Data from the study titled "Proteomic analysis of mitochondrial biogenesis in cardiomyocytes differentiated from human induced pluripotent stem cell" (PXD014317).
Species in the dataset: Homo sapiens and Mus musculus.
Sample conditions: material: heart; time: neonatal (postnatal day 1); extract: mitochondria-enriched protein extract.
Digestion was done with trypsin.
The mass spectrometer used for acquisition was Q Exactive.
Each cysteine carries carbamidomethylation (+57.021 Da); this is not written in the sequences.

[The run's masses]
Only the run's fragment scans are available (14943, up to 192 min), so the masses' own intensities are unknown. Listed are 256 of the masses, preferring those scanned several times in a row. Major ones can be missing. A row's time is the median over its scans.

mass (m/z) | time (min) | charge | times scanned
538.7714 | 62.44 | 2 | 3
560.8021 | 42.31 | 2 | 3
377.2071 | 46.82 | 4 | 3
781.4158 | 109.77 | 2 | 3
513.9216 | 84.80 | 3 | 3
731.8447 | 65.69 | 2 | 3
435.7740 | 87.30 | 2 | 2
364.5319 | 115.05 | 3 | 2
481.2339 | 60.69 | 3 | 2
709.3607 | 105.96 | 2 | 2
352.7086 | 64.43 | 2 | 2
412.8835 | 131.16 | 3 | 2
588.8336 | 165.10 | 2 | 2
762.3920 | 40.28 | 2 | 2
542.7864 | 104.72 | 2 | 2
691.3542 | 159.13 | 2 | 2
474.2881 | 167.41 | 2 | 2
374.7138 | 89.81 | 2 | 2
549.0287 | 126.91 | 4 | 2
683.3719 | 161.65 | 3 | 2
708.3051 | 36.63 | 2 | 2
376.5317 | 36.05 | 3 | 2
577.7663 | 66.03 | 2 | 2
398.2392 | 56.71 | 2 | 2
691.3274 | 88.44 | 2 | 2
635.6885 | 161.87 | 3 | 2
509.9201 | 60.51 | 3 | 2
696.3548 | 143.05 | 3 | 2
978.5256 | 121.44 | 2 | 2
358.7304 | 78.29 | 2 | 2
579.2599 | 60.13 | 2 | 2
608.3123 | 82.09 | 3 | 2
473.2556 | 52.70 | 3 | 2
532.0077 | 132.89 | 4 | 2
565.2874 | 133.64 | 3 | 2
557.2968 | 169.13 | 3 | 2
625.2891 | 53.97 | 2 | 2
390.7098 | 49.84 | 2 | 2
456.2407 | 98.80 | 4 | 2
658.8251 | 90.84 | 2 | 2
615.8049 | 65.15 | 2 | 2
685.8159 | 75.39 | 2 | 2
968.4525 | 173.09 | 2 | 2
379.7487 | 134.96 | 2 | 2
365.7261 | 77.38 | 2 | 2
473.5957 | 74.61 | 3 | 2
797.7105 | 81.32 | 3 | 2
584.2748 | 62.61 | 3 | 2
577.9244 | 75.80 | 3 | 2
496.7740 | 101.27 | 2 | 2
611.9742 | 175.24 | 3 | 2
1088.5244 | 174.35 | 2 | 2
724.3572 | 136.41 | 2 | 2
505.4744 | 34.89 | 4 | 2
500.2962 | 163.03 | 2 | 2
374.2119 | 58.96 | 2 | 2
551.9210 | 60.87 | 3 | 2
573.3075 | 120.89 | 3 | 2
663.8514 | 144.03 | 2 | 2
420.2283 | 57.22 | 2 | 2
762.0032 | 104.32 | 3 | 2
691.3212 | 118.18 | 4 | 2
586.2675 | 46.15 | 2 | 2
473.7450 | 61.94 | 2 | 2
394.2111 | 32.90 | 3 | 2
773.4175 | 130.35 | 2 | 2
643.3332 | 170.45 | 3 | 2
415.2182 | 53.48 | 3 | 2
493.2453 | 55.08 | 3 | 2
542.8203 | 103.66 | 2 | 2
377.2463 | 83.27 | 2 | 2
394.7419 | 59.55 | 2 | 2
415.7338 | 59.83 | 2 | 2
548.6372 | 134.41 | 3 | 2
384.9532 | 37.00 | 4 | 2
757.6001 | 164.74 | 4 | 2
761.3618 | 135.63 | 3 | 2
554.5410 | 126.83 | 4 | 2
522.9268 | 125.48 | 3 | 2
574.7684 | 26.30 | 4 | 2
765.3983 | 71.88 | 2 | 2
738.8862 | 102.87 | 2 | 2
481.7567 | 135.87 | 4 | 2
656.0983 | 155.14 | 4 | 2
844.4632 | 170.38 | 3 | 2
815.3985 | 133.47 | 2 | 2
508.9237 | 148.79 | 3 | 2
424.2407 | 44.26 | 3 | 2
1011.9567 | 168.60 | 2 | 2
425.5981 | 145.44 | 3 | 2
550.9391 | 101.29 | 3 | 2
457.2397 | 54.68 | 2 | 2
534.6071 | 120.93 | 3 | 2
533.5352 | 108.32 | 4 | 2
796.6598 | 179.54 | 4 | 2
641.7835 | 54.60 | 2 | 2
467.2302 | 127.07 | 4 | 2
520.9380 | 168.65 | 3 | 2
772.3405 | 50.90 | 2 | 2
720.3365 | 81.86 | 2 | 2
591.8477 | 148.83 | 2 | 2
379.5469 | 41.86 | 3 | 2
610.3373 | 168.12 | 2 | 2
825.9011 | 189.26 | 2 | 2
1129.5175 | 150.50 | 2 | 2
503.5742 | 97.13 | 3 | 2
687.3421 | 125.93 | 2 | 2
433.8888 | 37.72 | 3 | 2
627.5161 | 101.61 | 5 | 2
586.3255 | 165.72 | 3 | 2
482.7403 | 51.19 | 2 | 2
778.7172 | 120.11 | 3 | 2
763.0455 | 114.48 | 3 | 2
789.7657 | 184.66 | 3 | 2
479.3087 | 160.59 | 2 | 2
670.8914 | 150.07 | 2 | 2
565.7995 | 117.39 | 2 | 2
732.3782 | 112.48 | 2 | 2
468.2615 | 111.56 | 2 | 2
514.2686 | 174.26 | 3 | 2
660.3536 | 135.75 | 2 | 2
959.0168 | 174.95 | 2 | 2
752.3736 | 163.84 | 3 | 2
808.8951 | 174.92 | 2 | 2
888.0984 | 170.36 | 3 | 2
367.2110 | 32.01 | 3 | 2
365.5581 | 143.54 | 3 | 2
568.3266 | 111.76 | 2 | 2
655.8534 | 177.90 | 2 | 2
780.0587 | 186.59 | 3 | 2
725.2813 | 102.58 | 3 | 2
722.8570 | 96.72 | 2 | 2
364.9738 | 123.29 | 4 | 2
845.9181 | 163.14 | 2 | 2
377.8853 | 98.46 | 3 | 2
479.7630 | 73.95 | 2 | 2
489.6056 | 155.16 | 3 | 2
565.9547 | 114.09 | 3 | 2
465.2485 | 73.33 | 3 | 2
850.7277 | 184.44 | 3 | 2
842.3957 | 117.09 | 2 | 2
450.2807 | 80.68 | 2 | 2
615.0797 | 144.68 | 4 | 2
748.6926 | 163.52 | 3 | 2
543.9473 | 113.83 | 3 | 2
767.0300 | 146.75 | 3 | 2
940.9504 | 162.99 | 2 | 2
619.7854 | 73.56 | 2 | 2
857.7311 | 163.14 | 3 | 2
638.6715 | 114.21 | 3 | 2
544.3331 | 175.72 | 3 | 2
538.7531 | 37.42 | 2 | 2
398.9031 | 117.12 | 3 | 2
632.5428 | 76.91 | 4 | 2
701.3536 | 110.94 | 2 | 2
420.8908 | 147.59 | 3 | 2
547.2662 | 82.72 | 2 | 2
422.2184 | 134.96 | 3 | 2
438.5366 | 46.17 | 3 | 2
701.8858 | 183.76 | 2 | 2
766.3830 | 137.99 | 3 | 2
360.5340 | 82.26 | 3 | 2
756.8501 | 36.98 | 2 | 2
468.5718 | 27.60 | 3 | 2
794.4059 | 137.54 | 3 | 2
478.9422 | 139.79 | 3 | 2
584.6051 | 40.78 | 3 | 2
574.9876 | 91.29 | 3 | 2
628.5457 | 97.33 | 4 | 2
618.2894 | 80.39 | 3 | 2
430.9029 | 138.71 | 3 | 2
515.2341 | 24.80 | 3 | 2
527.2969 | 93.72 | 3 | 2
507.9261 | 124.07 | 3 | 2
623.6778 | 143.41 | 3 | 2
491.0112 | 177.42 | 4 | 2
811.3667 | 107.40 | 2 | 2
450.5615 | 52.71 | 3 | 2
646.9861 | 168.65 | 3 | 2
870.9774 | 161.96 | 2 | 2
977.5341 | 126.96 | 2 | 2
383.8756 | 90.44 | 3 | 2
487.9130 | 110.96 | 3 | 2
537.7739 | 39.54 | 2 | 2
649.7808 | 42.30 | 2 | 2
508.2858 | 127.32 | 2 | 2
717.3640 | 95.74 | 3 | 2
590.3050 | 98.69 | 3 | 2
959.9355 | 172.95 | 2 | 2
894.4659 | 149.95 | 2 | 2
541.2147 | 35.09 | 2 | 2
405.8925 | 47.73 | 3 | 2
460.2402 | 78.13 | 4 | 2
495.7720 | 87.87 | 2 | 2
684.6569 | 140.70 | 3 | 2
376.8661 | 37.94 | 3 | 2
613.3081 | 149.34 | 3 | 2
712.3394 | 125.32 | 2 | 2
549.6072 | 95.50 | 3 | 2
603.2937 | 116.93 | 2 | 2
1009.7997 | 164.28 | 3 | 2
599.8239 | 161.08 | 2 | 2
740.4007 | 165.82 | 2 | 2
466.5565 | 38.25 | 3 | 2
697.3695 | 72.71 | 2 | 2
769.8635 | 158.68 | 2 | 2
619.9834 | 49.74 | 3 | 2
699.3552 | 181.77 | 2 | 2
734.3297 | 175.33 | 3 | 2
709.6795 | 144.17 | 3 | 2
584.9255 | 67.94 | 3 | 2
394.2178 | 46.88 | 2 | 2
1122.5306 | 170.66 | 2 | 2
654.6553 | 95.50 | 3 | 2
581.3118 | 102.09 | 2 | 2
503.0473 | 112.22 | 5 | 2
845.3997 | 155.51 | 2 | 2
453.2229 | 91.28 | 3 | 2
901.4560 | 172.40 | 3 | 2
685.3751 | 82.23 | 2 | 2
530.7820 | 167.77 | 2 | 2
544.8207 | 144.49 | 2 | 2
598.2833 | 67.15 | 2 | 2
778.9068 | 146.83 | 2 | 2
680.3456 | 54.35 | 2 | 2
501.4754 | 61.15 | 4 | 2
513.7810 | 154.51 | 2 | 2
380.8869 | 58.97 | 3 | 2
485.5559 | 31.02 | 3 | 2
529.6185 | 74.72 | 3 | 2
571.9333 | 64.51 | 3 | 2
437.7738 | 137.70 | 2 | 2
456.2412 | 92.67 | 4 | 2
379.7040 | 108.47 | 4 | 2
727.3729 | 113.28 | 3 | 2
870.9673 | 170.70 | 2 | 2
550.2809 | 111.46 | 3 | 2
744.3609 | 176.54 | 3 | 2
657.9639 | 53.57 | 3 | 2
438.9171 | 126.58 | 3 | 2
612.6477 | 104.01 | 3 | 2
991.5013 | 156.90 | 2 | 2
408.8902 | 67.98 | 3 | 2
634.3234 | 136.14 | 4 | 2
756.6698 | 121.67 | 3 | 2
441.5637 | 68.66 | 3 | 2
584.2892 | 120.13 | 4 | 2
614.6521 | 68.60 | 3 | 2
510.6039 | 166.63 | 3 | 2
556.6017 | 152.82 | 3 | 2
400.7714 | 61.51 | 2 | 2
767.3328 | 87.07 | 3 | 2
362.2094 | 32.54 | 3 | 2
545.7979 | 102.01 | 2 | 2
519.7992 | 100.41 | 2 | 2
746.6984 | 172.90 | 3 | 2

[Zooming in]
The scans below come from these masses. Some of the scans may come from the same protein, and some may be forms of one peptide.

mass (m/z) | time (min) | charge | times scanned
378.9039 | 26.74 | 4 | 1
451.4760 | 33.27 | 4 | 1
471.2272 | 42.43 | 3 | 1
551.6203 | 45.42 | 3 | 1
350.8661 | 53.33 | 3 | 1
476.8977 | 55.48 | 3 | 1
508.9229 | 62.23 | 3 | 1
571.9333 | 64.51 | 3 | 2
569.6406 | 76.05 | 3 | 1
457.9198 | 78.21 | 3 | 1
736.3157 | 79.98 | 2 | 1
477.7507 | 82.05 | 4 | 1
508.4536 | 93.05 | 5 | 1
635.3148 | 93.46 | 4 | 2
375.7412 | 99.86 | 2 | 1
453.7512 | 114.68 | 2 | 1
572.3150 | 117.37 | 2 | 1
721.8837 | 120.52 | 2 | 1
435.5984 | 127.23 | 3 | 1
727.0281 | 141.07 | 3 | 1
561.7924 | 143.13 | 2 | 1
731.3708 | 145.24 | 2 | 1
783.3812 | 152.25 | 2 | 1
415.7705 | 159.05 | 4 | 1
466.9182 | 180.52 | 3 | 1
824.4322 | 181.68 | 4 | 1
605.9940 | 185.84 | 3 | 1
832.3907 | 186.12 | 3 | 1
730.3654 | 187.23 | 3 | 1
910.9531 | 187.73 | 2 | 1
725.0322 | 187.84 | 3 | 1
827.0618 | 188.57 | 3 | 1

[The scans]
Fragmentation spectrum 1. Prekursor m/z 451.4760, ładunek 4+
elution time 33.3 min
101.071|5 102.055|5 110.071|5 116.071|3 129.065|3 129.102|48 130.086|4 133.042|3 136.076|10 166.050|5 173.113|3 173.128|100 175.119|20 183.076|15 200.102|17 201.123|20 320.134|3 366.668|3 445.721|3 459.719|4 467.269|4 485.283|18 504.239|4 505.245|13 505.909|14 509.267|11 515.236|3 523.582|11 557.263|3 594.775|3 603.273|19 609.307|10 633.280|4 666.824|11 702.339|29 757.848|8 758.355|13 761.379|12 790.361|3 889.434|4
Candidate: SLAQADAEKQKEEAER
Assignment confidence: 0.99
Not ruled out: n/a
Peaks accounted for: 101.071 -> Imm-Q; 102.055 -> Imm-E; 173.128 -> a2; 175.119 -> y1; 200.102 -> internal-AQ; 201.123 -> b2; 504.239 -> y4; 509.267 -> y8^2; 609.307 -> y10^2; 633.280 -> y5; 666.824 -> y11^2; 702.339 -> y12^2; 757.848 -> y13-NH3^2; 758.355 -> y13-NH3^2 isotope; 761.379 -> y6; 889.434 -> y7

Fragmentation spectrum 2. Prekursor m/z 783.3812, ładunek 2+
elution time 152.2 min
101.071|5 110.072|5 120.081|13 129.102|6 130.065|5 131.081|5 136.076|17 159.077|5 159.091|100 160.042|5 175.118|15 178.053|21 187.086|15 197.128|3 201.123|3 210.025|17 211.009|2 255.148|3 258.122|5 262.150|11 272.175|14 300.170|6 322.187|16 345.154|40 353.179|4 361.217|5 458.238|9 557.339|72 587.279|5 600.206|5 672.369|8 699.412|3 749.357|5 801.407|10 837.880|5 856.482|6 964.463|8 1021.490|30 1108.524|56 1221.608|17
Candidate: SAWLSGYEDPVVSR
Assignment confidence: 0.99
Not ruled out: n/a
Peaks accounted for: 131.081 -> a2; 136.076 -> Imm-Y; 159.077 -> b2; 159.091 -> Imm-W; 175.118 -> y1; 197.128 -> internal-PV; 201.123 -> internal-LS; 258.122 -> internal-AW; 262.150 -> y2; 272.175 -> internal-WL-CO; 300.170 -> internal-WL; 345.154 -> b3; 361.217 -> y3; 458.238 -> b4; 557.339 -> y5; 672.369 -> y6; 801.407 -> y7; 964.463 -> y8; 1021.490 -> y9; 1108.524 -> y10; 1221.608 -> y11

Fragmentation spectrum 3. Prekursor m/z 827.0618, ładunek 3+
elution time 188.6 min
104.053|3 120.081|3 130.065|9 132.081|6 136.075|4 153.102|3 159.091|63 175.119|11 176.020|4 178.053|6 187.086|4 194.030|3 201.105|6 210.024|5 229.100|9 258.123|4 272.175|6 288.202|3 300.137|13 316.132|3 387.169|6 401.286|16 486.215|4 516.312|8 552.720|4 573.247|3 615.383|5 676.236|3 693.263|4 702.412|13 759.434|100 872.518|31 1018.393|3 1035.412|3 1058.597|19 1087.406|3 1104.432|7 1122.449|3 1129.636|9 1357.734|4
Candidate: WDNNYGDGISPMAWIGSVDILR
Assignment confidence: 0.99
Not ruled out: n/a
Peaks accounted for: 104.053 -> Imm-M; 136.075 -> Imm-Y; 159.091 -> Imm-W; 175.119 -> y1; 201.105 -> internal-PM-CO; 229.100 -> internal-PM; 258.123 -> internal-AW; 288.202 -> y2; 300.137 -> internal-PMA; 316.132 -> internal-SPM; 387.169 -> internal-SPMA; 401.286 -> y3; 486.215 -> internal-PMAW; 516.312 -> y4; 615.383 -> y5; 676.236 -> b5-NH3; 693.263 -> b5; 702.412 -> y6; 759.434 -> y7; 872.518 -> y8; 1018.393 -> b9-NH3; 1035.412 -> b9; 1058.597 -> y9; 1104.432 -> b10-H2O; 1122.449 -> b10; 1129.636 -> y10; 1357.734 -> y12

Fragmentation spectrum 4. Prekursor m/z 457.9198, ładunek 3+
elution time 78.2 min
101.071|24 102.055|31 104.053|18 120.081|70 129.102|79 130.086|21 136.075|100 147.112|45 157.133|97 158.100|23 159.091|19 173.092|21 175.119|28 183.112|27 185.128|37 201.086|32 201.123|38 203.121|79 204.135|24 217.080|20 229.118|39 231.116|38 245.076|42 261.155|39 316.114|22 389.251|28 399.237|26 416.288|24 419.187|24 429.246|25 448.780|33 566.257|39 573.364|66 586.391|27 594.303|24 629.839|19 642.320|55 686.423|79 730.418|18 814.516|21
Candidate: LDEAEQLALKGGK
Assignment confidence: 0.50
Not ruled out: LDEAEQIALKGGK - 0.50
Leucine and isoleucine cannot be told apart here.
Peaks accounted for, assuming the first: 101.071 -> Imm-Q; 102.055 -> Imm-E; 129.102 -> y1-H2O; 130.086 -> y1-NH3; 147.112 -> y1; 201.123 -> a2; 204.135 -> y2; 229.118 -> b2; 261.155 -> y3; 316.114 -> internal-DEA; 389.251 -> y4; 573.364 -> y6; 629.839 -> y12^2; 814.516 -> y8

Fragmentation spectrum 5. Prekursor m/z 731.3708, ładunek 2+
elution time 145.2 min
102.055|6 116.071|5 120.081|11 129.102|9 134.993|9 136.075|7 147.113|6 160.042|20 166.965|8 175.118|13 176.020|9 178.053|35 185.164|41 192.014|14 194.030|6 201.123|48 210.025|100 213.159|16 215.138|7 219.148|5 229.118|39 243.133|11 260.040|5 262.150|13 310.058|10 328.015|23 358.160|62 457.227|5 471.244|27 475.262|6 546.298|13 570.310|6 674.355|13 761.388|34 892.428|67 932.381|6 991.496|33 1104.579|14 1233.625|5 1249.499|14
Candidate: DIELVMSQANVSR
Assignment confidence: 0.99
Not ruled out: n/a
Peaks accounted for: 102.055 -> Imm-E; 175.118 -> y1; 185.164 -> internal-LV-CO; 201.123 -> a2; 213.159 -> internal-LV; 215.138 -> internal-IE-CO; 229.118 -> b2; 243.133 -> internal-IE; 262.150 -> y2; 358.160 -> b3; 471.244 -> b4; 475.262 -> y4; 546.298 -> y5; 570.310 -> b5; 674.355 -> y6; 761.388 -> y7; 892.428 -> y8; 991.496 -> y9; 1104.579 -> y10; 1233.625 -> y11

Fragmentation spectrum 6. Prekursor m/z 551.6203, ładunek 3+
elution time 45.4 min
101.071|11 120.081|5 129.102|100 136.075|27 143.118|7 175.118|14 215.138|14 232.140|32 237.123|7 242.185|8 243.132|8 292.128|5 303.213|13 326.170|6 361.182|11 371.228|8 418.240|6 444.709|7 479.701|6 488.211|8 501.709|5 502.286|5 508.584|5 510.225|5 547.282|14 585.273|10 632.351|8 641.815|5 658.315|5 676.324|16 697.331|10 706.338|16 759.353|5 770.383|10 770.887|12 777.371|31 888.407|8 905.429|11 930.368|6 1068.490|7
Candidate: IKELTYQTEEDRK
Assignment confidence: 0.99
Not ruled out: n/a
Peaks accounted for: 101.071 -> Imm-Q; 129.102 -> y1-H2O; 136.075 -> Imm-Y; 215.138 -> internal-LT; 242.185 -> b2; 243.132 -> internal-EL; 292.128 -> internal-YQ; 303.213 -> y2; 371.228 -> b3; 418.240 -> y3; 444.709 -> y7-NH3^2; 547.282 -> y4; 585.273 -> y9^2; 641.815 -> y10^2; 658.315 -> y5-H2O; 676.324 -> y5; 697.331 -> y11-H2O^2; 706.338 -> y11^2; 759.353 -> y6-H2O; 770.383 -> y12^2; 770.887 -> y12^2 isotope; 777.371 -> y6; 888.407 -> y7-NH3; 905.429 -> y7; 1068.490 -> y8

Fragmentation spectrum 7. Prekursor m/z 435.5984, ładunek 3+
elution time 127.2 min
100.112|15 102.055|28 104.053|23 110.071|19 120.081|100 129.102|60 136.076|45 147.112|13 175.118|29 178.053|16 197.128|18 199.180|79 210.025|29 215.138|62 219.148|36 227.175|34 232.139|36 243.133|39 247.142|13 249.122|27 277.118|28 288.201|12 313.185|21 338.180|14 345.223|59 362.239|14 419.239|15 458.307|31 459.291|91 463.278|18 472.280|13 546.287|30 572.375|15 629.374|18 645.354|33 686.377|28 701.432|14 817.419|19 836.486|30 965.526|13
Candidate: LLLETYLPSKK
Assignment confidence: 0.99
Not ruled out: n/a
Peaks accounted for: 102.055 -> Imm-E; 129.102 -> y1-H2O; 136.076 -> Imm-Y; 147.112 -> y1; 199.180 -> a2; 227.175 -> b2; 313.185 -> internal-PSK; 362.239 -> y3; 459.291 -> y4; 572.375 -> y5; 836.486 -> y7; 965.526 -> y8

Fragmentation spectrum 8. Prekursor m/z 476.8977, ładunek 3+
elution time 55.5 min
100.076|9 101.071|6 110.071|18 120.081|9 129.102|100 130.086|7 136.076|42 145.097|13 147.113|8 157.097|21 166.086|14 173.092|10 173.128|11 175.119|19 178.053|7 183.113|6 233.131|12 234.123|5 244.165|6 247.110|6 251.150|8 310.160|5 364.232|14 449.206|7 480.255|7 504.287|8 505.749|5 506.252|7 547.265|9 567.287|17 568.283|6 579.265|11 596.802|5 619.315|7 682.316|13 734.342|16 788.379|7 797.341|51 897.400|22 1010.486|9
Candidate: ATVM[Oxidation]LYDDSNKR
Assignment confidence: 0.99
Not ruled out: n/a
Peaks accounted for: 136.076 -> Imm-Y; 145.097 -> a2; 173.092 -> b2; 175.119 -> y1; 244.165 -> a3; 310.160 -> y5^2; 449.206 -> y7^2; 504.287 -> y4; 505.749 -> y8^2; 506.252 -> y8^2 isotope; 547.265 -> y9-CH4SO^2; 579.265 -> y9^2; 619.315 -> y5; 734.342 -> y6; 897.400 -> y7; 1010.486 -> y8

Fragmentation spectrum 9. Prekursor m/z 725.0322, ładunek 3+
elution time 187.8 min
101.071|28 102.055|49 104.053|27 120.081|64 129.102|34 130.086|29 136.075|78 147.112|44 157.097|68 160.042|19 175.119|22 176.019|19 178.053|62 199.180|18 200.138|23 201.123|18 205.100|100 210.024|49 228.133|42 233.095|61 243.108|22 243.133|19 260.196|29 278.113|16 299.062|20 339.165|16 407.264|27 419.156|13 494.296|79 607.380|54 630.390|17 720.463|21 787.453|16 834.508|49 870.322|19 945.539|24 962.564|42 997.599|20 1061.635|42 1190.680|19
Candidate: TMADSSYNLEVQNILSFLK
Assignment confidence: 0.99
Not ruled out: n/a
Peaks accounted for: 101.071 -> Imm-Q; 102.055 -> Imm-E; 104.053 -> Imm-M; 120.081 -> Imm-F; 129.102 -> y1-H2O; 130.086 -> y1-NH3; 136.075 -> Imm-Y; 147.112 -> y1; 200.138 -> internal-NL-CO; 201.123 -> internal-LS; 205.100 -> a2; 228.133 -> internal-NL; 233.095 -> b2; 243.108 -> internal-QN; 243.133 -> internal-LE; 260.196 -> y2; 278.113 -> internal-YN; 407.264 -> y3; 419.156 -> b4; 494.296 -> y4; 607.380 -> y5; 720.463 -> y6; 834.508 -> y7; 870.322 -> b8; 945.539 -> y8-NH3; 962.564 -> y8; 1061.635 -> y9; 1190.680 -> y10

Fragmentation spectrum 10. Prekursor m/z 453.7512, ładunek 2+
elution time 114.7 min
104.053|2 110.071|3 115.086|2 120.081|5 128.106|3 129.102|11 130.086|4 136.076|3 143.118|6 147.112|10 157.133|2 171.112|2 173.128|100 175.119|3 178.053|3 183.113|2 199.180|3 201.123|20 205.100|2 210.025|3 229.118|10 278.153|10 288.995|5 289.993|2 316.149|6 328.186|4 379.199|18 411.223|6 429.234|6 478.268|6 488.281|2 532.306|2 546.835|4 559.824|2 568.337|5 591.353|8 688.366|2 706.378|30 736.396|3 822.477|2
Candidate: SLDLVTMK
Assignment confidence: 0.99
Not ruled out: n/a
Peaks accounted for: 104.053 -> Imm-M; 129.102 -> y1-H2O; 130.086 -> y1-NH3; 147.112 -> y1; 173.128 -> a2; 183.113 -> b2-H2O; 201.123 -> b2; 229.118 -> internal-LD; 278.153 -> y2; 316.149 -> b3; 328.186 -> internal-DLV; 379.199 -> y3; 411.223 -> b4-H2O; 429.234 -> b4; 478.268 -> y4; 591.353 -> y5; 688.366 -> y6-H2O; 706.378 -> y6

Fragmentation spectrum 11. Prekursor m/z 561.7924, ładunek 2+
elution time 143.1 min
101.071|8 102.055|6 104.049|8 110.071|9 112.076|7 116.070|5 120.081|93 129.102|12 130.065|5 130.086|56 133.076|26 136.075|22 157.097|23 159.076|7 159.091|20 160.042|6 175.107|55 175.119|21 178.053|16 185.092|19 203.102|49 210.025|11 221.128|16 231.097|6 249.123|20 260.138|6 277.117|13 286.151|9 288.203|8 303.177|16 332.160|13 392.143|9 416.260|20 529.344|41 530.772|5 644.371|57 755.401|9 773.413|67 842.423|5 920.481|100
Candidate: TTFEDLIQR
Assignment confidence: 0.99
Not ruled out: n/a
Peaks accounted for: 101.071 -> Imm-Q; 102.055 -> Imm-E; 120.081 -> Imm-F; 175.107 -> a2; 175.119 -> y1; 185.092 -> b2-H2O; 203.102 -> b2; 221.128 -> internal-TF-CO; 249.123 -> internal-TF; 277.117 -> internal-FE; 286.151 -> y2-NH3; 303.177 -> y2; 332.160 -> b3-H2O; 392.143 -> internal-FED; 416.260 -> y3; 529.344 -> y4; 644.371 -> y5; 755.401 -> y6-H2O; 773.413 -> y6; 920.481 -> y7

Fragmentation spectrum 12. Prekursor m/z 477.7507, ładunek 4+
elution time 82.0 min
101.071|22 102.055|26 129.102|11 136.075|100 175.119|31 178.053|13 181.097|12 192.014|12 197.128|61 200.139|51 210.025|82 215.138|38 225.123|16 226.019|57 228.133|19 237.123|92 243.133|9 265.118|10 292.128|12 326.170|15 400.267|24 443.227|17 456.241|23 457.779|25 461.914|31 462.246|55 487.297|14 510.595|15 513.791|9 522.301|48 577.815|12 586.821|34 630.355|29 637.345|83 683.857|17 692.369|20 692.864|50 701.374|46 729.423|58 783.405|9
Candidate: ELTYQTEEDRKNILR
Assignment confidence: 0.50
Not ruled out: ELTYQTEEDRKNLLR - 0.50
Leucine and isoleucine cannot be told apart here.
Peaks accounted for, assuming the first: 101.071 -> Imm-Q; 102.055 -> a1; 136.075 -> Imm-Y; 175.119 -> y1; 200.139 -> internal-NI-CO; 215.138 -> a2; 225.123 -> b2-H2O; 228.133 -> internal-NI; 237.123 -> internal-TY-CO; 243.133 -> b2; 265.118 -> internal-TY; 292.128 -> internal-YQ; 326.170 -> b3-H2O; 400.267 -> y6^2; 457.779 -> y7^2; 513.791 -> y8-NH3^2; 522.301 -> y8^2; 577.815 -> y9-H2O^2; 586.821 -> y9^2; 637.345 -> y10^2; 692.369 -> y11-H2O^2; 692.864 -> y11-NH3^2; 701.374 -> y11^2

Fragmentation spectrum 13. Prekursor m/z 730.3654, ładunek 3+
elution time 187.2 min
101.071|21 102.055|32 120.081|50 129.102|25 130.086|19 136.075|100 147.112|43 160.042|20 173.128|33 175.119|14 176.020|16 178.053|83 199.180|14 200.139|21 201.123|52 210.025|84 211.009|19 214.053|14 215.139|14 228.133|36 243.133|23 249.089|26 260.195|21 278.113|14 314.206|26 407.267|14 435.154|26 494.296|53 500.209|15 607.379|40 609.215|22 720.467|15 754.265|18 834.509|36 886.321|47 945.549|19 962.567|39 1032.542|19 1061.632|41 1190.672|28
Against scan 9, this peptide measures about 16.00 Da heavier. The peaks in common include scan 9's y3, y4, y5, y6, y7, y8, y9 and y10. Moved by the same mass: that scan's b2 to 249.089, b4 to 435.154, b8 to 886.321.
Candidate: TM[Oxidation]ADSSYNLEVQNILSFLK
Assignment confidence: 0.99
Not ruled out: n/a
Peaks accounted for: 101.071 -> Imm-Q; 102.055 -> Imm-E; 120.081 -> Imm-F; 129.102 -> y1-H2O; 130.086 -> y1-NH3; 136.075 -> Imm-Y; 147.112 -> y1; 173.128 -> internal-LS-CO; 200.139 -> internal-NL-CO; 201.123 -> internal-LS; 215.139 -> internal-LE-CO; 228.133 -> internal-NL; 243.133 -> internal-LE; 249.089 -> b2; 260.195 -> y2; 278.113 -> internal-YN; 314.206 -> internal-ILS; 407.267 -> y3; 435.154 -> b4; 494.296 -> y4; 607.379 -> y5; 609.215 -> b6; 720.467 -> y6; 754.265 -> b7-H2O; 834.509 -> y7; 886.321 -> b8; 945.549 -> y8-NH3; 962.567 -> y8; 1061.632 -> y9; 1190.672 -> y10

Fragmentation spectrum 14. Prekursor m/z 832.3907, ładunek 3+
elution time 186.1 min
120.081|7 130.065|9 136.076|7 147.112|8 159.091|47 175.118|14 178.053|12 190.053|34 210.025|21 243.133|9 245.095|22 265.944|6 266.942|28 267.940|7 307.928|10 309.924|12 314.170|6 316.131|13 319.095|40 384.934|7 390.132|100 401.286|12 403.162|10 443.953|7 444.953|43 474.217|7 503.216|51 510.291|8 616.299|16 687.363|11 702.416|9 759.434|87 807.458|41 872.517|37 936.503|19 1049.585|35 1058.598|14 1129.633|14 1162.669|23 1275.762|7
Compared with scan 3, this peptide measures about 15.99 Da heavier. Recurring here: that scan's y1, y3, y6, y7, y8, y9 and y10.
Candidate: WDNNYGDGISPM[Oxidation]AWIGSVDILR
Assignment confidence: 0.90
Not ruled out: n/a
Peaks accounted for: 136.076 -> Imm-Y; 159.091 -> Imm-W; 175.118 -> y1; 316.131 -> internal-PM[Oxidation]A; 401.286 -> y3; 403.162 -> internal-SPM[Oxidation]A; 687.363 -> y12^2; 702.416 -> y6; 759.434 -> y7; 872.517 -> y8; 1058.598 -> y9; 1129.633 -> y10

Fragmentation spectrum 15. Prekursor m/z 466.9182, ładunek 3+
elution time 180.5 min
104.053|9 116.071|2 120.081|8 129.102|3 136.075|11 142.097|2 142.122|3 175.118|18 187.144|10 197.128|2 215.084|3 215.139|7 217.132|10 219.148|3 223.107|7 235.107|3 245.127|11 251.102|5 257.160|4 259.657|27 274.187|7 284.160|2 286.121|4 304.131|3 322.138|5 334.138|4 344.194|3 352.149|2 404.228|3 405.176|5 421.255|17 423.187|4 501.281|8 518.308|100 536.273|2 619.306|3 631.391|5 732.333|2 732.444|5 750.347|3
Candidate: LTAYAM[Oxidation]TIPFVR
Assignment confidence: 0.99
Not ruled out: n/a
Peaks accounted for: 104.053 -> Imm-M; 120.081 -> Imm-F; 136.075 -> Imm-Y; 175.118 -> y1; 187.144 -> a2; 197.128 -> b2-H2O; 215.139 -> b2; 217.132 -> internal-PF-CO; 235.107 -> internal-AY; 245.127 -> internal-PF; 257.160 -> y2-NH3; 259.657 -> y4^2; 274.187 -> y2; 344.194 -> internal-PFV; 404.228 -> y3-NH3; 421.255 -> y3; 501.281 -> y4-NH3; 518.308 -> y4; 631.391 -> y5; 732.444 -> y6; 750.347 -> b7-H2O

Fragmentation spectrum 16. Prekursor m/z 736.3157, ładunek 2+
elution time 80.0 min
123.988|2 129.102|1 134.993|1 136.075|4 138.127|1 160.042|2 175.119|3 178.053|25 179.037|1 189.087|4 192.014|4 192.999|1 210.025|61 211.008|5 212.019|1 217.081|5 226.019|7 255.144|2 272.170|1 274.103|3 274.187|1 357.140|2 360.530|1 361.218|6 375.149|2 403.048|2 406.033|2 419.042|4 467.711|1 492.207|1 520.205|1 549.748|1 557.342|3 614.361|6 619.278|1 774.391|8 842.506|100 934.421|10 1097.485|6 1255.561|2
Candidate: SEGTYCCGPVSVR
Assignment confidence: 0.99
Not ruled out: n/a
Peaks accounted for: 136.075 -> Imm-Y; 175.119 -> y1; 189.087 -> a2; 217.081 -> b2; 274.103 -> b3; 274.187 -> y2; 357.140 -> b4-H2O; 361.218 -> y3; 375.149 -> b4; 467.711 -> y8^2; 520.205 -> b5-H2O; 557.342 -> y5; 614.361 -> y6; 619.278 -> y11-H2O^2; 774.391 -> y7; 934.421 -> y8; 1097.485 -> y9; 1255.561 -> y11

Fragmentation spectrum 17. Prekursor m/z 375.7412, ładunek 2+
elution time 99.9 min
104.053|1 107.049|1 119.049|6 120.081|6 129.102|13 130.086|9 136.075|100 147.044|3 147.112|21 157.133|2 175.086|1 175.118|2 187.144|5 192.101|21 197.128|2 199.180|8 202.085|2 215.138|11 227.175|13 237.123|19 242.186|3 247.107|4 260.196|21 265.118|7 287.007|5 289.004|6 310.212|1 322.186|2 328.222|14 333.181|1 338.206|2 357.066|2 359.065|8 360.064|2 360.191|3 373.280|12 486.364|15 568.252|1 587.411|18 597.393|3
Candidate: no confident match

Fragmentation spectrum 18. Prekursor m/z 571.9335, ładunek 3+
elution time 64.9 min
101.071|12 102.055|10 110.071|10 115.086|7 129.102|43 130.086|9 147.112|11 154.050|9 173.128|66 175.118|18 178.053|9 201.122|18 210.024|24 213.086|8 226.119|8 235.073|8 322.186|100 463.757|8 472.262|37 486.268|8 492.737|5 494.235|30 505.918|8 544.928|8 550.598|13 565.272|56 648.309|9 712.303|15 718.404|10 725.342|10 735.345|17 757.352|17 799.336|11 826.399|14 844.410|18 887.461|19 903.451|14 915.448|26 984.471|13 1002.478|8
Candidate: SLERPSSSASM[Oxidation]AGDFR
Assignment confidence: 0.99
Not ruled out: n/a
Peaks accounted for: 102.055 -> Imm-E; 173.128 -> a2; 175.118 -> y1; 201.122 -> b2; 235.073 -> internal-SM[Oxidation]; 322.186 -> y2; 486.268 -> b4; 492.737 -> b10-H2O^2; 494.235 -> y4; 550.598 -> precursor-CH4SO^3; 565.272 -> y5; 648.309 -> y6-CH4SO; 712.303 -> y6; 799.336 -> y7; 826.399 -> b8-H2O; 844.410 -> b8; 915.448 -> b9; 984.471 -> b10-H2O; 1002.478 -> b10

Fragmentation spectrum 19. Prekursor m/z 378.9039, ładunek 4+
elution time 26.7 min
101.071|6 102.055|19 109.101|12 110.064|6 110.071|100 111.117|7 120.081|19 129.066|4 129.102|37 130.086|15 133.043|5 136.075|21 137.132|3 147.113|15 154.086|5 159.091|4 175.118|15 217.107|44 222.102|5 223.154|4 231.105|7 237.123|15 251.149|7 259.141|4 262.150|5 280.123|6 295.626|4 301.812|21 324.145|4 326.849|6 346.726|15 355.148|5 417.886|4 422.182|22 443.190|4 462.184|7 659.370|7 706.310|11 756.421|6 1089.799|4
Candidate: HWHEGCFHCSR
Assignment confidence: 0.99
Not ruled out: n/a
Peaks accounted for: 102.055 -> Imm-E; 110.071 -> Imm-H; 120.081 -> Imm-F; 133.043 -> Imm-C(cam); 159.091 -> Imm-W; 175.118 -> y1; 222.102 -> b3-H2O^2; 231.105 -> b3^2; 262.150 -> y2; 280.123 -> y4^2; 295.626 -> b4^2; 324.145 -> b2; 422.182 -> y3; 443.190 -> b3-H2O; 462.184 -> y7^2; 706.310 -> y5

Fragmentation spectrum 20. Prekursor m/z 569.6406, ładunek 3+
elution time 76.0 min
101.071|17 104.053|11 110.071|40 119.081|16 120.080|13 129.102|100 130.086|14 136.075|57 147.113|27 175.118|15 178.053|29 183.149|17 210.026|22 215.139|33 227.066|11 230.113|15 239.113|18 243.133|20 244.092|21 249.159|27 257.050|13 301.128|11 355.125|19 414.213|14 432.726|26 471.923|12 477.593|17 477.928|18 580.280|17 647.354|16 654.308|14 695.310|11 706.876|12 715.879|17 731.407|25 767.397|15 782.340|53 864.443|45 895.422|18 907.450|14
Candidate: IYHTSIKPLEQSYK
Assignment confidence: 0.90
Not ruled out: n/a
Peaks accounted for: 101.071 -> Imm-Q; 110.071 -> Imm-H; 129.102 -> y1-H2O; 130.086 -> y1-NH3; 136.075 -> Imm-Y; 147.113 -> y1; 249.159 -> a2; 414.213 -> b3; 432.726 -> y7^2; 477.593 -> y12^3; 477.928 -> y12^3 isotope; 647.354 -> y11^2; 654.308 -> y5; 706.876 -> y12-H2O^2; 715.879 -> y12^2; 767.397 -> y6; 864.443 -> y7

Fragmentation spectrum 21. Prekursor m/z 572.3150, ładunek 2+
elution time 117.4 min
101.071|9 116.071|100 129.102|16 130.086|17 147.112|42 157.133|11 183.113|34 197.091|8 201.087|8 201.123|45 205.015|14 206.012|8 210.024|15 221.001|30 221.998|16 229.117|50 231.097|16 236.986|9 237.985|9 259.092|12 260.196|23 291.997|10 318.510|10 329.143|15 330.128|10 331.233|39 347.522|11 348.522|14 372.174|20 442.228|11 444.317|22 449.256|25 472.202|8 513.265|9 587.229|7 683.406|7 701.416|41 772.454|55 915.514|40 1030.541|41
Candidate: LDE[Methyl]AEQIALK
Assignment confidence: 0.75
Not ruled out: LDE[Methyl]AEQLALK - 0.15
Leucine and isoleucine cannot be told apart here.
Peaks accounted for, assuming the first: 101.071 -> Imm-Q; 129.102 -> y1-H2O; 130.086 -> y1-NH3; 147.112 -> y1; 201.087 -> internal-AE; 201.123 -> a2; 229.117 -> b2; 231.097 -> internal-DE[Methyl]-CO; 259.092 -> internal-DE[Methyl]; 260.196 -> y2; 329.143 -> internal-AEQ; 330.128 -> internal-DE[Methyl]A; 331.233 -> y3; 372.174 -> b3; 442.228 -> internal-AEQI; 444.317 -> y4; 449.256 -> y8-H2O^2; 472.202 -> internal-E[Methyl]AEQ; 683.406 -> y6-H2O; 701.416 -> y6; 772.454 -> y7; 915.514 -> y8; 1030.541 -> y9

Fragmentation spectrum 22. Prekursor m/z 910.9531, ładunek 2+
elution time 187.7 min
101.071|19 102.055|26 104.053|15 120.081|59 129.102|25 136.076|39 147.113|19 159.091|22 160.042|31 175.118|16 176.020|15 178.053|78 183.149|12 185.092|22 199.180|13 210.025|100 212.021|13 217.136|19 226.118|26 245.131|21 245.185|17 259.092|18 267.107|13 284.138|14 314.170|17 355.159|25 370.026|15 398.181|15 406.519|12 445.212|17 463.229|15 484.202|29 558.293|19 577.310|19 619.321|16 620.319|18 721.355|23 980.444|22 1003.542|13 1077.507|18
Candidate: MLAELYGSDPQEELII
Assignment confidence: 0.90
Not ruled out: n/a
Peaks accounted for: 101.071 -> Imm-Q; 102.055 -> Imm-E; 104.053 -> Imm-M; 136.076 -> Imm-Y; 217.136 -> a2; 245.131 -> b2; 245.185 -> y2; 314.170 -> internal-LAE; 355.159 -> internal-PQE; 445.212 -> b4; 484.202 -> internal-PQEE; 558.293 -> b5; 721.355 -> b6; 980.444 -> b9

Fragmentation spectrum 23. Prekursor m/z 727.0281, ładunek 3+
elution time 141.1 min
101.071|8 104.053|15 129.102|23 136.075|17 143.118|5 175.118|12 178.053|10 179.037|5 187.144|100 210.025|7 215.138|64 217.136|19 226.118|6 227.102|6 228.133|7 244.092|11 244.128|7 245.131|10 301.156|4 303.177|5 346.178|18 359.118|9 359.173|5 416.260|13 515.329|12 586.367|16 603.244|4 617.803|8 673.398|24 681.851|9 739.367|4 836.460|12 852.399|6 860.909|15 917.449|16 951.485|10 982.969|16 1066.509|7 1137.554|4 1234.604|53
Candidate: TLMLNEDKPADDYSAVLQR
Assignment confidence: 0.99
Not ruled out: n/a
Peaks accounted for: 101.071 -> Imm-Q; 104.053 -> Imm-M; 136.075 -> Imm-Y; 175.118 -> y1; 187.144 -> a2; 215.138 -> b2; 217.136 -> internal-LM-CO; 228.133 -> internal-LN; 244.092 -> internal-NE; 244.128 -> internal-DK; 245.131 -> internal-LM; 303.177 -> y2; 346.178 -> b3; 359.118 -> internal-NED; 359.173 -> internal-MLN; 416.260 -> y3; 515.329 -> y4; 586.367 -> y5; 617.803 -> y11^2; 673.398 -> y6; 681.851 -> y12^2; 739.367 -> y13^2; 836.460 -> y7; 852.399 -> y15-NH3^2; 860.909 -> y15^2; 917.449 -> y16^2; 951.485 -> y8; 982.969 -> y17^2; 1066.509 -> y9; 1137.554 -> y10; 1234.604 -> y11

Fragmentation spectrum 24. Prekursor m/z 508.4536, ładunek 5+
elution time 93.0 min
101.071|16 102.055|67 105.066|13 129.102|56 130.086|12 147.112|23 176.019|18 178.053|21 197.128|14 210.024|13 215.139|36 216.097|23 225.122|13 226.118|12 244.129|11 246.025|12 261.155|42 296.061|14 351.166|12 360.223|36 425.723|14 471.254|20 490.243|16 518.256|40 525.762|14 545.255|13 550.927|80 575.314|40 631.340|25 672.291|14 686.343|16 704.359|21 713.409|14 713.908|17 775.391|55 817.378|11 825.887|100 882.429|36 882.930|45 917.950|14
Candidate: KVQHELDEAEERADIAESQVNK
Assignment confidence: 0.90
Not ruled out: n/a
Peaks accounted for: 101.071 -> Imm-Q; 102.055 -> Imm-E; 129.102 -> y1-H2O; 130.086 -> y1-NH3; 147.112 -> y1; 216.097 -> internal-SQ; 244.129 -> y2-NH3; 261.155 -> y2; 360.223 -> y3; 425.723 -> b7^2; 471.254 -> y4-NH3; 490.243 -> b8^2; 525.762 -> b9^2; 550.927 -> b14^3; 575.314 -> y5; 686.343 -> y6-H2O; 704.359 -> y6; 775.391 -> y7; 817.378 -> b14-NH3^2; 825.887 -> b14^2; 882.429 -> b15^2; 882.930 -> b15^2 isotope; 917.950 -> b16^2

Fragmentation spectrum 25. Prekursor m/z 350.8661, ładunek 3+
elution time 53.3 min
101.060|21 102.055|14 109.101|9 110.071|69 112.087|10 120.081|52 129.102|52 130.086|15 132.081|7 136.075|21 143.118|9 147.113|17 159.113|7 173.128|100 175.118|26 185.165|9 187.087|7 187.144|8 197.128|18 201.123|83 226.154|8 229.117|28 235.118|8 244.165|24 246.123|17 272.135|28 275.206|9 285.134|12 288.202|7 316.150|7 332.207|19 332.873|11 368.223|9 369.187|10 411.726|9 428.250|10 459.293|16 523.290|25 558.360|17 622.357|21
Against scan 10, this peptide measures about 144.09 Da heavier. The peaks in common include that scan's b2, b3 and y1. Moved by the same mass: scan 10's y3 to 523.290 (y4 here), y4 to 622.357 (y5 here).
Candidate: SLDLVTM[Oxidation]KK
Assignment confidence: 0.99
Not ruled out: n/a
Peaks accounted for: 129.102 -> y1-H2O; 130.086 -> y1-NH3; 147.113 -> y1; 173.128 -> a2; 201.123 -> b2; 275.206 -> y2; 316.150 -> b3; 368.223 -> y6^2; 459.293 -> y4-CH4SO; 523.290 -> y4; 558.360 -> y5-CH4SO; 622.357 -> y5

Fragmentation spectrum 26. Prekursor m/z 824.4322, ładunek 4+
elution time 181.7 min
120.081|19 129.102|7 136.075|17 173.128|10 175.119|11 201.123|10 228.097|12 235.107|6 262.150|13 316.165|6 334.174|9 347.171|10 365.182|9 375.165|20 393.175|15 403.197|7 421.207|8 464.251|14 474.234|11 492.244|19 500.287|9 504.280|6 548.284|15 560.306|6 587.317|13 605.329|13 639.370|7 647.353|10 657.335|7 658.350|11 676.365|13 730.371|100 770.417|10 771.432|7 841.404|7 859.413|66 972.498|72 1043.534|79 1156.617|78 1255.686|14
Candidate: VTAEVVLVHPGGGSTSRASSFVLALEPELESR
Assignment confidence: 0.90
Not ruled out: n/a
Peaks accounted for: 120.081 -> Imm-F; 173.128 -> a2; 175.119 -> y1; 201.123 -> b2; 235.107 -> internal-SF; 262.150 -> y2; 316.165 -> internal-SFV-H2O; 334.174 -> internal-SFV; 393.175 -> internal-ASSF; 421.207 -> y7-H2O^2; 504.280 -> y4; 730.371 -> y6; 841.404 -> y7-H2O; 859.413 -> y7; 972.498 -> y8; 1043.534 -> y9; 1156.617 -> y10; 1255.686 -> y11

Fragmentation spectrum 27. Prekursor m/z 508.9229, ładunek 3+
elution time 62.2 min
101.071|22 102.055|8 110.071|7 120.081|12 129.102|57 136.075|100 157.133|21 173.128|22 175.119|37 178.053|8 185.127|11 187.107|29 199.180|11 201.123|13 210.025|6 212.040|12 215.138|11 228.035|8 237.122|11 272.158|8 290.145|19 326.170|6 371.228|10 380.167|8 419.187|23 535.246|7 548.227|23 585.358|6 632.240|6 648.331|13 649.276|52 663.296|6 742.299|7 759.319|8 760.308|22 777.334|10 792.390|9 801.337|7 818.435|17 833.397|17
Against scan 6, this peptide measures about 128.09 Da lighter. Shared peaks include scan 6's b3. Moved by the same mass: that scan's y2 to 175.119 (y1 here), y3 to 290.145 (y2 here), y4 to 419.187 (y3 here), y5 to 548.227 (y4 here), y6 to 649.276 (y5 here).
Candidate: IKELTYQTEEDR
Assignment confidence: 0.98
Not ruled out: n/a
Peaks accounted for: 101.071 -> Imm-Q; 102.055 -> Imm-E; 136.075 -> Imm-Y; 175.119 -> y1; 215.138 -> internal-LT; 290.145 -> y2; 371.228 -> b3; 380.167 -> y6-H2O^2; 419.187 -> y3; 548.227 -> y4; 585.358 -> b5; 649.276 -> y5; 759.319 -> y6-H2O; 760.308 -> y6-NH3; 777.334 -> y6

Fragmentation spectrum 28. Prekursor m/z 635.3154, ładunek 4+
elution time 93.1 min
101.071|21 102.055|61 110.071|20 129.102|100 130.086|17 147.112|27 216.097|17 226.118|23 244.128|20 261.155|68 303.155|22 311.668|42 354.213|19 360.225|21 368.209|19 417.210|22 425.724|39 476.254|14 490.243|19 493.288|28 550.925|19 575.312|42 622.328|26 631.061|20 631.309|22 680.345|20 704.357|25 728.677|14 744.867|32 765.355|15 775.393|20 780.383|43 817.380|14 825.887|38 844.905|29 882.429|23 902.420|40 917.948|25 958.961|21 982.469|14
Same neutral mass as scan 24, at another charge and at about the same time. Shared peaks include that scan's b15^2, b16^2, y1, y2, y3, y5, y6 and y7.
Candidate: KVQHELDEAEERADIAESQVNK
Assignment confidence: 0.99
Not ruled out: n/a
Peaks accounted for: 101.071 -> Imm-Q; 102.055 -> Imm-E; 110.071 -> Imm-H; 129.102 -> y1-H2O; 130.086 -> y1-NH3; 147.112 -> y1; 216.097 -> internal-SQ; 244.128 -> y2-NH3; 261.155 -> y2; 303.155 -> b5-NH3^2; 311.668 -> b5^2; 360.225 -> y3; 368.209 -> b6^2; 417.210 -> b7-NH3^2; 425.724 -> b7^2; 490.243 -> b8^2; 493.288 -> b4; 550.925 -> b14^3; 575.312 -> y5; 622.328 -> b5; 631.061 -> precursor-NH3^4; 631.309 -> precursor-NH3^4 isotope; 680.345 -> y12^2; 704.357 -> y6; 744.867 -> y13^2; 775.393 -> y7; 780.383 -> y14^2; 817.380 -> b14-NH3^2; 825.887 -> b14^2; 844.905 -> y15^2; 882.429 -> b15^2; 902.420 -> y16^2; 917.948 -> b16^2; 958.961 -> y17^2; 982.469 -> b17^2

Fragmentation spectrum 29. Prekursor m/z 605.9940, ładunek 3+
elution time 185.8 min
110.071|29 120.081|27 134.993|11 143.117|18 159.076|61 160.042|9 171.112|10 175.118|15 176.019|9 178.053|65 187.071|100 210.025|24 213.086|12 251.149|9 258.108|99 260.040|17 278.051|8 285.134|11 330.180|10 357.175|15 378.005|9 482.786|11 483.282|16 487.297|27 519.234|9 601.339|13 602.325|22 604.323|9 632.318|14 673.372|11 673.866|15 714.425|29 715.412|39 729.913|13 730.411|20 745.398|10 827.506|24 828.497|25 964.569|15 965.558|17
Candidate: GELLSVQRTGFASPTPR
Assignment confidence: 0.50
Not ruled out: n/a
Peaks accounted for: 120.081 -> Imm-F; 159.076 -> a2; 175.118 -> y1; 187.071 -> b2; 357.175 -> internal-ASPT; 673.866 -> b13^2

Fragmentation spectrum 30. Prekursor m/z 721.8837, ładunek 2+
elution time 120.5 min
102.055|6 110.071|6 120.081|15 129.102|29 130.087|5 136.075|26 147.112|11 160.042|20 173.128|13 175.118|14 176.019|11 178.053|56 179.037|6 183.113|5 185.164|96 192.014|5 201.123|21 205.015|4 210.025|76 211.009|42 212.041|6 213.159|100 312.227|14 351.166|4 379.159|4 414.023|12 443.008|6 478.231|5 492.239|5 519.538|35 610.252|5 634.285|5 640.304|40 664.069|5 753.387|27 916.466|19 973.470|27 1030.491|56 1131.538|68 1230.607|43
Candidate: VIVTGGYIGSAYSR
Assignment confidence: 0.99
Not ruled out: n/a
Peaks accounted for: 136.075 -> Imm-Y; 173.128 -> internal-VT-CO; 175.118 -> y1; 183.113 -> internal-VT-H2O; 185.164 -> a2; 201.123 -> internal-VT; 213.159 -> b2; 312.227 -> b3; 379.159 -> internal-TGGY; 478.231 -> y9-H2O^2; 640.304 -> y6; 753.387 -> y7; 973.470 -> y9; 1030.491 -> y10; 1131.538 -> y11; 1230.607 -> y12

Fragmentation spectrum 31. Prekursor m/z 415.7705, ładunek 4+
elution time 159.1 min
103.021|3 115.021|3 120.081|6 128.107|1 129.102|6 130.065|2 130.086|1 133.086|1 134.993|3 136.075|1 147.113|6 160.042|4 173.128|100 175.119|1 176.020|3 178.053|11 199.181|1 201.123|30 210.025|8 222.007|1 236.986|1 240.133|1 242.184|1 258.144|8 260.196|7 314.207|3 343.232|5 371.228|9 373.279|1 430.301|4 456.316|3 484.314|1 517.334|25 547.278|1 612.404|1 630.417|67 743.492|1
Candidate: TVSIKVRHIGLIPVK
Assignment confidence: 0.90
Not ruled out: n/a
Peaks accounted for: 129.102 -> y1-H2O; 130.086 -> y1-NH3; 147.113 -> y1; 173.128 -> a2; 201.123 -> b2; 242.184 -> internal-IK; 343.232 -> y3; 456.316 -> y4; 630.417 -> y11^2

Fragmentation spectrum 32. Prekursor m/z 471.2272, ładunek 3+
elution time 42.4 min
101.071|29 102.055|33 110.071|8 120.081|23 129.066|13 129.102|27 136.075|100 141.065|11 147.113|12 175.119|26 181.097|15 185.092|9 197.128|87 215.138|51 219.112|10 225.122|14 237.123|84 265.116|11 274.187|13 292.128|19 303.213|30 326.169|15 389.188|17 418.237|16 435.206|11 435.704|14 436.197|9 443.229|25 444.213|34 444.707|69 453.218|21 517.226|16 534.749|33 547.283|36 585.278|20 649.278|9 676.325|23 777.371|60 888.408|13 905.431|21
Against scan 6, the neutral mass is about 241.18 Da lighter. Shared peaks include scan 6's y2, y3, y4, y5, y6, y7 and y9^2.
Candidate: ELTYQTEEDRK
Assignment confidence: 0.99
Not ruled out: n/a
Peaks accounted for: 101.071 -> Imm-Q; 102.055 -> a1; 129.102 -> y1-H2O; 136.075 -> Imm-Y; 147.113 -> y1; 215.138 -> a2; 225.122 -> b2-H2O; 237.123 -> internal-TY-CO; 265.116 -> internal-TY; 292.128 -> internal-YQ; 303.213 -> y2; 326.169 -> b3-H2O; 389.188 -> y6^2; 418.237 -> y3; 444.213 -> y7-H2O^2; 444.707 -> y7-NH3^2; 453.218 -> y7^2; 534.749 -> y8^2; 547.283 -> y4; 585.278 -> y9^2; 676.325 -> y5; 777.371 -> y6; 888.408 -> y7-NH3; 905.431 -> y7

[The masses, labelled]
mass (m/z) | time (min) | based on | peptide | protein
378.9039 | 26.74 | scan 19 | HWHEGCFHCSR | Fhl2
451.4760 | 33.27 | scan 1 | SLAQADAEKQKEEAER | Plec
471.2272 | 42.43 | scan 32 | ELTYQTEEDRK | Myh7 (or a close relative)
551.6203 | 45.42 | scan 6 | IKELTYQTEEDRK | Myh7
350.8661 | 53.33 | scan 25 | SLDLVTM[Oxidation]KK | Septin11 (or a close relative)
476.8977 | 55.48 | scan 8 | ATVM[Oxidation]LYDDSNKR | Vasp
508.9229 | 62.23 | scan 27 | IKELTYQTEEDR | Myh7
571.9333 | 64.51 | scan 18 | SLERPSSSASM[Oxidation]AGDFR | Sorbs2
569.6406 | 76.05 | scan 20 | IYHTSIKPLEQSYK | Srl
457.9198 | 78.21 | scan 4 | LDEAEQLALKGGK (I or L uncertain) | Myh7 (or a close relative)
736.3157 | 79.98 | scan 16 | SEGTYCCGPVSVR | Tgm2
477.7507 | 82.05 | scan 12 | ELTYQTEEDRKNILR (I or L uncertain) | Myh7 (or a close relative)
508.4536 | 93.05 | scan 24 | KVQHELDEAEERADIAESQVNK | Myh7 (or a close relative)
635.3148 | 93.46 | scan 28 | KVQHELDEAEERADIAESQVNK | Myh7 (or a close relative)
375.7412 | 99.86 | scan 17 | unknown | -
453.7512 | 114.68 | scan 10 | SLDLVTMK | Septin11 (or a close relative)
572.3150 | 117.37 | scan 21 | LDE[Methyl]AEQIALK (I or L uncertain) | Myh7 (or a close relative)
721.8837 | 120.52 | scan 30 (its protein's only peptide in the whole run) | VIVTGGYIGSAYSR | Klhl31 (rests on one peptide)
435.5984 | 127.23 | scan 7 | LLLETYLPSKK | Nop56
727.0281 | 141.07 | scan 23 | TLMLNEDKPADDYSAVLQR | Srl
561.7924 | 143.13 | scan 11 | TTFEDLIQR | Sec31a
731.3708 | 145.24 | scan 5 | DIELVMSQANVSR | Naca
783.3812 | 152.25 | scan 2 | SAWLSGYEDPVVSR | P4ha1
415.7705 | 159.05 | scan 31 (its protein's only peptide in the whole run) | TVSIKVRHIGLIPVK | Ush1c (rests on one peptide)
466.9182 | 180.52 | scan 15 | LTAYAM[Oxidation]TIPFVR | HADHA
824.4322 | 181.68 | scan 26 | VTAEVVLVHPGGGSTSRASSFVLALEPELESR | Rpn1
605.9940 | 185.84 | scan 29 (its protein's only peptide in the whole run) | GELLSVQRTGFASPTPR (uncertain) | Uncharacterized protein (Q3UVN2), if the peptide is right (rests on one peptide)
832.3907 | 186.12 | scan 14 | WDNNYGDGISPM[Oxidation]AWIGSVDILR | Tgm2
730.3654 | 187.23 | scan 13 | TM[Oxidation]ADSSYNLEVQNILSFLK | Fermt2
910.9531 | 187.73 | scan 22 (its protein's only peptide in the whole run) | MLAELYGSDPQEELII | Cdh5 (rests on one peptide)
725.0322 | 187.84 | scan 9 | TMADSSYNLEVQNILSFLK | Fermt2
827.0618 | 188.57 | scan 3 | WDNNYGDGISPMAWIGSVDILR | Tgm2

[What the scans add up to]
- Scans 3, 14 and 16: 2 peptides of Protein-glutamine gamma-glutamyltransferase 2 (Tgm2, P21981). These scans cover residues 241-262 and 365-377 of its 686 residues.
- Scans 4, 6, 12, 21, 24, 27, 28 and 32: 7 peptides of Myosin-7 (Myh7, Q91Z83). These scans cover residues 1797-1809, 1847-1863 and 1898-1919 of its 1935 residues. 5 of the peptides could also come from a close relative.
- Scans 10 and 25: 2 peptides of Septin-11 (Septin11, Q8C1B7). These scans cover residues 163-171 of its 431 residues. Each could also come from a close relative.
- Scans 20 and 23: 2 peptides of Sarcalumenin (Srl, Q7TQ48). These scans cover residues 40-58 and 62-75 of its 472 residues.